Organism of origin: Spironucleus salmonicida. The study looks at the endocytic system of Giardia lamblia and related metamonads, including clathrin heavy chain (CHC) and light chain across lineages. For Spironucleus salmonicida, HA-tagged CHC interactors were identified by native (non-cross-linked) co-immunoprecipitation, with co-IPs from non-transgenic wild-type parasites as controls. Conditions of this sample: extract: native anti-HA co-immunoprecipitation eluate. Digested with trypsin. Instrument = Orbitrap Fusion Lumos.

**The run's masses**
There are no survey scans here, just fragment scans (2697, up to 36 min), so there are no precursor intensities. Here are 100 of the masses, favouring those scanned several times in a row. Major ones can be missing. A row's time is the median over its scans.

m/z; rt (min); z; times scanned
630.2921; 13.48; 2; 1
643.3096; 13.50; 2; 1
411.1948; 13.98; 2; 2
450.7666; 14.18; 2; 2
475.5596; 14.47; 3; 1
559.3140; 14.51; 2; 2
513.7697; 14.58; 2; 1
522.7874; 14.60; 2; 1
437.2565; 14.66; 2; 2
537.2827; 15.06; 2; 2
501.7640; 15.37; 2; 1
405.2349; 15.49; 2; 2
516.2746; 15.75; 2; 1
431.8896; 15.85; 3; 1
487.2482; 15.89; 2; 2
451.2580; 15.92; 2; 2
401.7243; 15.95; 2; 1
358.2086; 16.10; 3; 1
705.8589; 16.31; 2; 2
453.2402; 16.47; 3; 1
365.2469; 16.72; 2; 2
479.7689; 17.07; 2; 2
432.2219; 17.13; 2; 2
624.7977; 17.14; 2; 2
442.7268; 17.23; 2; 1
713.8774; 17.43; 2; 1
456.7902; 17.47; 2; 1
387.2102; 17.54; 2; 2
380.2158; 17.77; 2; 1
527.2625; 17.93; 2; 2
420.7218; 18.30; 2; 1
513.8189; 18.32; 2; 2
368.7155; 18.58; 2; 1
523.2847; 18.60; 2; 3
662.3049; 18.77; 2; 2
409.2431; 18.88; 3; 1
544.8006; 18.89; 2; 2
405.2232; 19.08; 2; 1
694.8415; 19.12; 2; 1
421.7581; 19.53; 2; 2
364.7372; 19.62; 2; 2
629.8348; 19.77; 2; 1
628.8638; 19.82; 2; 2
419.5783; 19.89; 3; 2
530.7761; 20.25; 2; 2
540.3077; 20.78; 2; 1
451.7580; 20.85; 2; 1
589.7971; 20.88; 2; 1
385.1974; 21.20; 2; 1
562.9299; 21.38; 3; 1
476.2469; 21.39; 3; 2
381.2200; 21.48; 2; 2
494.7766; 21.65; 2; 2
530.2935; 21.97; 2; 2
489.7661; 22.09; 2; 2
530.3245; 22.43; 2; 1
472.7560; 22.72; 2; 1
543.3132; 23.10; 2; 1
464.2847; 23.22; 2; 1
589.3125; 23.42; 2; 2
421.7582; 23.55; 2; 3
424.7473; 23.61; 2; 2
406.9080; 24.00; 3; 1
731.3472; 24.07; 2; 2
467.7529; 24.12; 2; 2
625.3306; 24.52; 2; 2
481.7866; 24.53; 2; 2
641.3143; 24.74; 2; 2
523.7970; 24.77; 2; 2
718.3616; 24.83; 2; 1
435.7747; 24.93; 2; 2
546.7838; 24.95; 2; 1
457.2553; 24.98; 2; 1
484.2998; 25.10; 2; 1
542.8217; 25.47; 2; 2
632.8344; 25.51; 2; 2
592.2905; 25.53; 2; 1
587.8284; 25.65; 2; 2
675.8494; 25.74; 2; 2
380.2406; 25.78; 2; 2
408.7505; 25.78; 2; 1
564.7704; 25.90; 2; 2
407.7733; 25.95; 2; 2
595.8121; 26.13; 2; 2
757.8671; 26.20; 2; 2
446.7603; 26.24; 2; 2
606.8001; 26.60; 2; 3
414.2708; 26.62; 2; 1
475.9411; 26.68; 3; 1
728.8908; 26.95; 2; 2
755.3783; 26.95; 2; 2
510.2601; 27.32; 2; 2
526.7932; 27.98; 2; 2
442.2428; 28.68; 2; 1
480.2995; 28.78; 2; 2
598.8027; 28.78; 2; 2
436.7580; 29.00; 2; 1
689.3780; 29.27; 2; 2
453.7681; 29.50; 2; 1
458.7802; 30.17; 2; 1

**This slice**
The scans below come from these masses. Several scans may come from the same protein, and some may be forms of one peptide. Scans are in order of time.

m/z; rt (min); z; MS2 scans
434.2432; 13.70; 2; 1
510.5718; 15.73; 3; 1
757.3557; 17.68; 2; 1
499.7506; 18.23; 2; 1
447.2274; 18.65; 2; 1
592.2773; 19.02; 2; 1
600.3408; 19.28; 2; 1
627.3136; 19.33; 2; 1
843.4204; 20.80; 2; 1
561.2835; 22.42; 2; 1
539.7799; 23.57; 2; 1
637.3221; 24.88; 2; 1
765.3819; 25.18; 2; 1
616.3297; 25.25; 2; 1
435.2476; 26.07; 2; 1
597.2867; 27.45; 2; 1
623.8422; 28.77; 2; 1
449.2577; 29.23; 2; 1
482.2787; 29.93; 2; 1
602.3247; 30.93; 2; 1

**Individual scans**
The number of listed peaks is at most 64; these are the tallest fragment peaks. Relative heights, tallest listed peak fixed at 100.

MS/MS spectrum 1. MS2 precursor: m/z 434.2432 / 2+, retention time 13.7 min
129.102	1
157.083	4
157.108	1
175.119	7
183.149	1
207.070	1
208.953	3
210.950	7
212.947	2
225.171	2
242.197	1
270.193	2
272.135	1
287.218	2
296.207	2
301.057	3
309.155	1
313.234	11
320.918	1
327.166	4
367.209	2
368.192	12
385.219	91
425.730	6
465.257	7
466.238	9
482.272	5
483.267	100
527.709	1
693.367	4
Suggested sequence: RIDPPNR - highly likely, 95%
Labelled peaks:
m/z 175.12: y(1)
m/z 483.27: y(4)
m/z 270.19: b(2)
m/z 385.22: b(3)
m/z 482.27: b(4)
m/z 693.37: b(6)
m/z 157.11: y(1)-H2O
m/z 272.14: y(2)-NH3
m/z 465.26: y(4)-H2O
m/z 466.24: y(4)-NH3
m/z 367.21: b(3)-H2O
m/z 368.19: b(3)-NH3
m/z 242.20: a(2)
m/z 425.73: prec-NH3 2+
m/z 309.16: PPN internal

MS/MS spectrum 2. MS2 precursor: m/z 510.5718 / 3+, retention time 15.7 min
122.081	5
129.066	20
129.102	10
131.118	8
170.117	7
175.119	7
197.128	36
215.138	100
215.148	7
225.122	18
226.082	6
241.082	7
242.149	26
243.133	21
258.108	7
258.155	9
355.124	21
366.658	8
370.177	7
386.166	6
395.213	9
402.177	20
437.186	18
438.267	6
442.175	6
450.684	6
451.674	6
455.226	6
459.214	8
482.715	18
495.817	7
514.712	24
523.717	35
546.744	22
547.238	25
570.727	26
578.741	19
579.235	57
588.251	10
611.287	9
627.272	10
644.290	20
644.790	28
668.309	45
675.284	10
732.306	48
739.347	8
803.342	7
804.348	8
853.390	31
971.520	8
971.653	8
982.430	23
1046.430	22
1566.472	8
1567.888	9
Suggested sequence: EILQENAGSEHM(ox)R - almost certain, 99%
Labelled peaks:
m/z 175.12: y(1)
m/z 459.21: y(3)
m/z 588.25: y(4)
m/z 675.28: y(5)
m/z 732.31: y(6)
m/z 366.66: y(6) 2+
m/z 803.34: y(7)
m/z 402.18: y(7) 2+
m/z 1046.43: y(9)
m/z 523.72: y(9) 2+
m/z 644.29: y(11) 2+
m/z 243.13: b(2)
m/z 258.16: y(2)-CH4SO
m/z 395.21: y(3)-CH4SO
m/z 611.29: y(5)-CH4SO
m/z 668.31: y(6)-CH4SO
m/z 739.35: y(7)-CH4SO
m/z 370.18: y(7)-CH4SO 2+
m/z 853.39: y(8)-CH4SO
m/z 450.68: y(8)-NH3 2+
m/z 982.43: y(9)-CH4SO
m/z 514.71: y(9)-H2O 2+
m/z 578.74: y(10)-H2O 2+
m/z 579.24: y(10)-NH3 2+
m/z 225.12: b(2)-H2O
m/z 215.14: a(2)
m/z 129.07: AG internal
m/z 242.15: LQ internal
m/z 258.11: QE internal
m/z 644.79: y(11) 2+ isotope

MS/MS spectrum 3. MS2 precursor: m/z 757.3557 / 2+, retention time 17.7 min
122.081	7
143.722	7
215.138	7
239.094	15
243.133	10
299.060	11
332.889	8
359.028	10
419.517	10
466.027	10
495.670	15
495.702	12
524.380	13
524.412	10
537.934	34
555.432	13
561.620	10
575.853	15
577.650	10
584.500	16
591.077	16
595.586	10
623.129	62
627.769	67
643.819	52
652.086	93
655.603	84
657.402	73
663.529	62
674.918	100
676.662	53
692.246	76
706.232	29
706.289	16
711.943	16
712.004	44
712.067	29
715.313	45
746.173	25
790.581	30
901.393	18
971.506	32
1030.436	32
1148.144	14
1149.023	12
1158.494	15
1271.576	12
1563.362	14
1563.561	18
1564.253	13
Suggested sequence: EILQENAGSEHMR - highly likely, 90%
Labelled peaks:
m/z 901.39: y(8)
m/z 1030.44: y(9)
m/z 1158.49: y(10)
m/z 1271.58: y(11)
m/z 243.13: b(2)
m/z 215.14: a(2)

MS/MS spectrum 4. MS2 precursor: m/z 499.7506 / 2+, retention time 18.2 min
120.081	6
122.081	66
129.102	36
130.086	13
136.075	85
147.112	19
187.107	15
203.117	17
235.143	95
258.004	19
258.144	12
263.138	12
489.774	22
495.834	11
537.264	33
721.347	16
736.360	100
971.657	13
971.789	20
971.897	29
Suggested sequence: YVAQFNEK - more likely than not, 70%
Labelled peaks:
m/z 147.11: y(1)
m/z 537.26: y(4)
m/z 736.36: y(6)
m/z 263.14: b(2)
m/z 129.10: y(1)-H2O
m/z 130.09: y(1)-NH3
m/z 258.14: y(2)-H2O
m/z 235.14: a(2)
m/z 120.08: imm F
m/z 136.08: imm Y

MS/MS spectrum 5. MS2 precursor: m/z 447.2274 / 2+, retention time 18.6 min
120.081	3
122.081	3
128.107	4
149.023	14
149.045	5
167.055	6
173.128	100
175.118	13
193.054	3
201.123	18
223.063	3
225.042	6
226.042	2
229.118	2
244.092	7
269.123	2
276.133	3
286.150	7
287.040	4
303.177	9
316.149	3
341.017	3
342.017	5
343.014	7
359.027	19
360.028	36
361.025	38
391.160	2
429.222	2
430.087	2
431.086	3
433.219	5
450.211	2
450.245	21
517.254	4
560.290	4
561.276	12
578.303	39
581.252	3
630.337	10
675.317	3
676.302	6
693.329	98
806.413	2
Suggested sequence: SLDQFQR - almost certain, 99%
Labelled peaks:
m/z 175.12: y(1)
m/z 303.18: y(2)
m/z 450.25: y(3)
m/z 578.30: y(4)
m/z 693.33: y(5)
m/z 806.41: y(6)
m/z 201.12: b(2)
m/z 316.15: b(3)
m/z 286.15: y(2)-NH3
m/z 433.22: y(3)-NH3
m/z 560.29: y(4)-H2O
m/z 561.28: y(4)-NH3
m/z 675.32: y(5)-H2O
m/z 676.30: y(5)-NH3
m/z 173.13: a(2)
m/z 229.12: LD internal
m/z 244.09: DQ internal
m/z 276.13: QF internal
m/z 391.16: DQF internal
m/z 120.08: imm F

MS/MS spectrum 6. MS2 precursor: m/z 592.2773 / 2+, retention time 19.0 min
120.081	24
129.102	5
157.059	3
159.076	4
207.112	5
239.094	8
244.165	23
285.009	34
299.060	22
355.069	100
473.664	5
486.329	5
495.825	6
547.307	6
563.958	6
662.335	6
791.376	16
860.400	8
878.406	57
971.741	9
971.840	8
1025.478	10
Suggested sequence: ASFSEDVEATK - almost certain, 99%
Labelled peaks:
m/z 547.31: y(5)
m/z 662.34: y(6)
m/z 791.38: y(7)
m/z 878.41: y(8)
m/z 1025.48: y(9)
m/z 159.08: b(2)
m/z 129.10: y(1)-H2O
m/z 860.40: y(8)-H2O
m/z 120.08: imm F

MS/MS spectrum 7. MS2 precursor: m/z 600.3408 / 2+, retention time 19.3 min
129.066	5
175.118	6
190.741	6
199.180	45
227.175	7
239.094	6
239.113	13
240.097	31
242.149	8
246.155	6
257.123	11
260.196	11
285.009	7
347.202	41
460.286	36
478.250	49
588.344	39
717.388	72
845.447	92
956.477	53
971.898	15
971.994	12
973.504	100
Suggested sequence: LIQQEQLTAR - almost certain, 99%
Labelled peaks:
m/z 175.12: y(1)
m/z 246.16: y(2)
m/z 347.20: y(3)
m/z 460.29: y(4)
m/z 588.34: y(5)
m/z 717.39: y(6)
m/z 845.45: y(7)
m/z 973.50: y(8)
m/z 227.18: b(2)
m/z 956.48: y(8)-NH3
m/z 478.25: y(8)-H2O 2+
m/z 199.18: a(2)
m/z 242.15: IQ internal
m/z 257.12: QQ internal

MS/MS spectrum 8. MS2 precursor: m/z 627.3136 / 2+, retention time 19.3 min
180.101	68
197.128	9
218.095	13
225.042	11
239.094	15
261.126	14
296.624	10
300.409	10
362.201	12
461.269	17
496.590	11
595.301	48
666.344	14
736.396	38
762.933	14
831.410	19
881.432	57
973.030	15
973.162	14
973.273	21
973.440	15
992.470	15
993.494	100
Suggested sequence: LM(ox)EQFQVQSK - highly likely, 90%
Labelled peaks:
m/z 362.20: y(3)
m/z 461.27: y(4)
m/z 736.40: y(6)
m/z 993.49: y(8)
m/z 261.13: b(2)
m/z 197.13: b(2)-CH4SO

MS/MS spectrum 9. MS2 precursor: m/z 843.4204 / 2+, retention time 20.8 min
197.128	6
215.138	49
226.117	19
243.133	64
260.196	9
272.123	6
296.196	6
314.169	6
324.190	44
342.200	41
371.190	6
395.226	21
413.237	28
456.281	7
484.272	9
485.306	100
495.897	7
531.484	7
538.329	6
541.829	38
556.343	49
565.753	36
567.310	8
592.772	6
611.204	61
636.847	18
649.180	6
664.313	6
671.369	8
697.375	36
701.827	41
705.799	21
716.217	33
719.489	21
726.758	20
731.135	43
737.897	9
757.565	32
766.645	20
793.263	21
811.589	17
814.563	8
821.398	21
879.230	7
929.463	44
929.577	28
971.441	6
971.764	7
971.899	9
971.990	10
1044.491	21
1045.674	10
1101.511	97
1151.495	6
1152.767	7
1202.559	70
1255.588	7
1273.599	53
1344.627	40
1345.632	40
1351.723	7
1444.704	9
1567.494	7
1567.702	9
Suggested sequence: EIVAATGDGSNDAPQLK - almost certain, 99%
Labelled peaks:
m/z 260.20: y(2)
m/z 485.31: y(4)
m/z 556.34: y(5)
m/z 671.37: y(6)
m/z 929.46: y(9)
m/z 1044.49: y(10)
m/z 1101.51: y(11)
m/z 1202.56: y(12)
m/z 1273.60: y(13)
m/z 1344.63: y(14)
m/z 243.13: b(2)
m/z 342.20: b(3)
m/z 413.24: b(4)
m/z 484.27: b(5)
m/z 592.77: y(12)-H2O 2+
m/z 1255.59: y(13)-H2O
m/z 664.31: y(14)-NH3 2+
m/z 324.19: b(3)-H2O
m/z 395.23: b(4)-H2O
m/z 567.31: b(6)-H2O
m/z 215.14: a(2)
m/z 456.28: a(5)
m/z 226.12: PQ internal
m/z 1345.63: y(14) isotope

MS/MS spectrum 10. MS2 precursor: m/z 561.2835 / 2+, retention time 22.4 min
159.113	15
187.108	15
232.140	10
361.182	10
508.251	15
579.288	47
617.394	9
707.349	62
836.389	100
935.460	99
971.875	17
Suggested sequence: SVVEQAFEGR - almost certain, 99%
Labelled peaks:
m/z 232.14: y(2)
m/z 361.18: y(3)
m/z 508.25: y(4)
m/z 579.29: y(5)
m/z 707.35: y(6)
m/z 836.39: y(7)
m/z 935.46: y(8)
m/z 187.11: b(2)
m/z 159.11: a(2)

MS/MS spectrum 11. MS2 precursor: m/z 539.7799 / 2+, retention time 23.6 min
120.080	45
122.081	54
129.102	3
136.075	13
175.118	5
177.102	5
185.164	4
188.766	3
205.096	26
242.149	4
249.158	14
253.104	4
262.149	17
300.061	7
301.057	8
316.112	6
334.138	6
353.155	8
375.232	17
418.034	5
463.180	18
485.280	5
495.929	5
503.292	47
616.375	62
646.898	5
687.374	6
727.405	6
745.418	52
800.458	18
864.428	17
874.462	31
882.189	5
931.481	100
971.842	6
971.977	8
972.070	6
Suggested sequence: FGEEIQLSR - almost certain, 99%
Labelled peaks:
m/z 175.12: y(1)
m/z 262.15: y(2)
m/z 375.23: y(3)
m/z 503.29: y(4)
m/z 616.38: y(5)
m/z 745.42: y(6)
m/z 874.46: y(7)
m/z 931.48: y(8)
m/z 205.10: b(2)
m/z 334.14: b(3)
m/z 463.18: b(4)
m/z 485.28: y(4)-H2O
m/z 727.41: y(6)-H2O
m/z 177.10: a(2)
m/z 242.15: IQ internal
m/z 316.11: GEE internal
m/z 120.08: imm F

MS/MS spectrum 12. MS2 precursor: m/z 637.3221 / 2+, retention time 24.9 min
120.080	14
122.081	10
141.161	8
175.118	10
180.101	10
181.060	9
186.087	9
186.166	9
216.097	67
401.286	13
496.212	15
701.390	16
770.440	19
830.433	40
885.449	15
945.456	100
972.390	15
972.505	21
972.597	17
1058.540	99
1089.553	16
Suggested sequence: SQLDEANDLLR - almost certain, 99%
Labelled peaks:
m/z 175.12: y(1)
m/z 401.29: y(3)
m/z 701.39: y(6)
m/z 830.43: y(7)
m/z 945.46: y(8)
m/z 1058.54: y(9)
m/z 216.10: b(2)
m/z 186.09: AN internal

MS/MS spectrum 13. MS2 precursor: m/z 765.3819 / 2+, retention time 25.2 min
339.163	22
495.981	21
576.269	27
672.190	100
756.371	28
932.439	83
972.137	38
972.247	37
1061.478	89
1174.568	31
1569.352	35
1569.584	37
Suggested sequence: QNILENELASNER - highly likely, 90%
Labelled peaks:
m/z 576.27: y(5)
m/z 932.44: y(8)
m/z 1061.48: y(9)
m/z 1174.57: y(10)
m/z 339.16: b(3)-NH3
m/z 756.37: prec-H2O 2+

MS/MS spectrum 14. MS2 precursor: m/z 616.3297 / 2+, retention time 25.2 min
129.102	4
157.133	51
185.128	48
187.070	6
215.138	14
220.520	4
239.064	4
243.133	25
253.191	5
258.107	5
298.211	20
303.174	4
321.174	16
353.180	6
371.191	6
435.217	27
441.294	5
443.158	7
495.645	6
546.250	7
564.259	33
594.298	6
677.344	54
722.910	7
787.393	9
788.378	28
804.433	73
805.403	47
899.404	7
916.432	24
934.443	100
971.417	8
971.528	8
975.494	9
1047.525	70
Suggested sequence: ALLEQLENSSK - almost certain, 99%
Labelled peaks:
m/z 321.17: y(3)
m/z 435.22: y(4)
m/z 564.26: y(5)
m/z 677.34: y(6)
m/z 805.40: y(7)
m/z 934.44: y(8)
m/z 1047.53: y(9)
m/z 185.13: b(2)
m/z 298.21: b(3)
m/z 129.10: y(1)-H2O
m/z 546.25: y(5)-H2O
m/z 787.39: y(7)-H2O
m/z 788.38: y(7)-NH3
m/z 916.43: y(8)-H2O
m/z 157.13: a(2)
m/z 215.14: LE-CO internal
m/z 243.13: LE internal
m/z 258.11: EQ internal
m/z 353.18: LEQ-H2O internal
m/z 371.19: LEQ internal

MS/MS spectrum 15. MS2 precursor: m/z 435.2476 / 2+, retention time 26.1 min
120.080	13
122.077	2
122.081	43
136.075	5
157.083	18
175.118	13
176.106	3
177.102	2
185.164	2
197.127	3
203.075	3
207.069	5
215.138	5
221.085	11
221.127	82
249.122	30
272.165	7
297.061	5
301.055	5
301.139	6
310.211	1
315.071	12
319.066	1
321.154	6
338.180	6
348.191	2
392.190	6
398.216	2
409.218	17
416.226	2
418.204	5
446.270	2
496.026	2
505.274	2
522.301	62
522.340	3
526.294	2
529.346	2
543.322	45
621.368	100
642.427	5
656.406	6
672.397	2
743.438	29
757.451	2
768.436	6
Suggested sequence: TFVLAYR - almost certain, 99%
Labelled peaks:
m/z 175.12: y(1)
m/z 338.18: y(2)
m/z 409.22: y(3)
m/z 522.30: y(4)
m/z 621.37: y(5)
m/z 768.44: y(6)
m/z 249.12: b(2)
m/z 348.19: b(3)
m/z 321.15: y(2)-NH3
m/z 392.19: y(3)-NH3
m/z 505.27: y(4)-NH3
m/z 221.13: a(2)
m/z 120.08: imm F
m/z 136.08: imm Y

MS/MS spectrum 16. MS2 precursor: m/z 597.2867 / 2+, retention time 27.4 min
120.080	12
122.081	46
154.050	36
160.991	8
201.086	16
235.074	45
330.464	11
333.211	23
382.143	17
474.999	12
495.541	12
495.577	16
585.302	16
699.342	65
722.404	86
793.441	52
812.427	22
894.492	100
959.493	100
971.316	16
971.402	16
Suggested sequence: SM(ox)FINFGYAK - highly likely, 90%
Labelled peaks:
m/z 585.30: y(5)
m/z 699.34: y(6)
m/z 812.43: y(7)
m/z 959.49: y(8)
m/z 235.07: b(2)
m/z 382.14: b(3)
m/z 120.08: imm F
Probably co-isolated: EAVTAFEIVSK, 2+, precursor 597.32. Ions: b(2) 201.09, y(3) 333.21, y(6) 722.40, y(7) 793.44, y(8) 894.49

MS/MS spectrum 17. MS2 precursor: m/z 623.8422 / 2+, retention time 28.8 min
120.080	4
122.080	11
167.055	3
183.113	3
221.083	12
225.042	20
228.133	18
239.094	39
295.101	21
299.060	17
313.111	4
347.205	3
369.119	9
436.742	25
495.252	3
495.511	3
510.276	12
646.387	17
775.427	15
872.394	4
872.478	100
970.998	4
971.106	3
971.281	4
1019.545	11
Suggested sequence: AGVFPEGSLTLR - highly likely, 90%
Labelled peaks:
m/z 646.39: y(6)
m/z 775.43: y(7)
m/z 872.48: y(8)
m/z 436.74: y(8) 2+
m/z 1019.55: y(9)
m/z 510.28: y(9) 2+
m/z 228.13: b(3)
m/z 120.08: imm F

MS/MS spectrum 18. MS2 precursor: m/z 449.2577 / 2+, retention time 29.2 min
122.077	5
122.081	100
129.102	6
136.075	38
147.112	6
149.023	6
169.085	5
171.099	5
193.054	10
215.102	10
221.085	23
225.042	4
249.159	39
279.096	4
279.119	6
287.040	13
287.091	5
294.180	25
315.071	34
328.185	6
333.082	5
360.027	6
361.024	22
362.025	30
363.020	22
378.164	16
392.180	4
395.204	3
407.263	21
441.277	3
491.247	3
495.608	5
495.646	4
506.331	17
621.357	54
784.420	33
Suggested sequence: LYDVLFK - almost certain, 99%
Labelled peaks:
m/z 147.11: y(1)
m/z 294.18: y(2)
m/z 407.26: y(3)
m/z 506.33: y(4)
m/z 621.36: y(5)
m/z 784.42: y(6)
m/z 392.18: b(3)
m/z 491.25: b(4)
m/z 129.10: y(1)-H2O
m/z 249.16: a(2)
m/z 215.10: DV internal
m/z 279.10: YD internal
m/z 328.19: DVL internal
m/z 378.16: YDV internal
m/z 136.08: imm Y

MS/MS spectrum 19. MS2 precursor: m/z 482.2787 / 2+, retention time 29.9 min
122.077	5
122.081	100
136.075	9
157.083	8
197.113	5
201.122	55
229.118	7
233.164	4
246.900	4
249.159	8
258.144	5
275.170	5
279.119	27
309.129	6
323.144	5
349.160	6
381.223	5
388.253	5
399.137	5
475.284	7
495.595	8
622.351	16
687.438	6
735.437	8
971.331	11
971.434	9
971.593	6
Suggested sequence: DLLFSIQK - almost certain, 99%
Labelled peaks:
m/z 275.17: y(2)
m/z 388.25: y(3)
m/z 475.28: y(4)
m/z 622.35: y(5)
m/z 735.44: y(6)
m/z 229.12: b(2)
m/z 258.14: y(2)-NH3
m/z 201.12: a(2)

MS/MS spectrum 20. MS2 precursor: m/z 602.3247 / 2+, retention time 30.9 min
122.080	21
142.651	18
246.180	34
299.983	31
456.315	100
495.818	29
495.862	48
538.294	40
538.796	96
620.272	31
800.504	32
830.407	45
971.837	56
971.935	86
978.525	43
Suggested sequence: GAPDM(ox)LFPLVK - highly likely, 90%
Labelled peaks:
m/z 246.18: y(2)
m/z 456.32: y(4)
m/z 978.53: y(8)
m/z 538.29: y(9) 2+
m/z 620.27: PDM(ox)LF internal

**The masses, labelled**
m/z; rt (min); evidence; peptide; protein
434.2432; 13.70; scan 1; RIDPPNR; glutamine--tRNA ligase (V6LCI5)
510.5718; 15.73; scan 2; EILQENAGSEHM(ox)R; Uncharacterized protein (V6LE53)
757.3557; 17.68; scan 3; EILQENAGSEHMR; Uncharacterized protein (V6LE53)
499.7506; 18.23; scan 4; YVAQFNEK (uncertain); Uncharacterized protein (A0A9P8RW32), if the peptide is right
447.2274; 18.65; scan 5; SLDQFQR; Uncharacterized protein (V6LE53)
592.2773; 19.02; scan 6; ASFSEDVEATK; glutamine--tRNA ligase (V6LCI5)
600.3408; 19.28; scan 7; LIQQEQLTAR; Uncharacterized protein (A0A9P8RW32)
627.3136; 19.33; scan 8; LM(ox)EQFQVQSK; Uncharacterized protein (V6LE53)
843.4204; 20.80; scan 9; EIVAATGDGSNDAPQLK; Calcium-transporting ATPase (V6LMK1)
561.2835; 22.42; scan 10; SVVEQAFEGR; glutamine--tRNA ligase (V6LCI5)
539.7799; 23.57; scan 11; FGEEIQLSR; Uncharacterized protein (V6LM64)
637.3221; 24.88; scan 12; SQLDEANDLLR; Uncharacterized protein (A0A9P8RW32)
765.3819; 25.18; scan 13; QNILENELASNER; Uncharacterized protein (V6LM64)
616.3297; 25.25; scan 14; ALLEQLENSSK; Uncharacterized protein (V6LE53)
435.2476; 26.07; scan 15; TFVLAYR; Calcium-transporting ATPase (V6LMK1)
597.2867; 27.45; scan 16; SM(ox)FINFGYAK; glutamine--tRNA ligase (V6LCI5)
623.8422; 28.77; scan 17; AGVFPEGSLTLR; glutamine--tRNA ligase (V6LCI5)
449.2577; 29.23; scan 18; LYDVLFK; glutamine--tRNA ligase (V6LCI5)
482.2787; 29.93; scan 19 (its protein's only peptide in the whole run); DLLFSIQK; Translational activator GCN1 (A0A9P8LYQ7) (rests on one peptide)
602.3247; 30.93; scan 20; GAPDM(ox)LFPLVK; Calcium-transporting ATPase (V6LMK1)

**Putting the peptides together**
- Scans 1, 6, 10, 16, 17 and 18: 6 peptides of glutamine--tRNA ligase (SS50377_18464, V6LCI5). These scans cover residues 126-135, 218-227, 307-313, 329-340, 599-609 and 640-646 of its 722 residues.
- Scans 2, 3, 5, 8 and 14: 4 peptides of Uncharacterized protein (SS50377_17546, V6LE53). These scans cover residues 256-265, 287-306 and 354-364 of its 1023 residues.
- Scans 7 and 12: 2 peptides of Uncharacterized protein (SS50377_27367, A0A9P8RW32). These scans cover residues 565-575 and 899-908 of its 1081 residues. Scan 4 may belong here too.
- Scans 9, 15 and 20: 3 peptides of Calcium-transporting ATPase (SS50377_14631, V6LMK1). These scans cover residues 527-537, 571-577 and 719-735 of its 1063 residues.
- Scans 11 and 13: 2 peptides of Uncharacterized protein (SS50377_14307, V6LM64). These scans cover residues 487-499 and 741-749 of its 870 residues.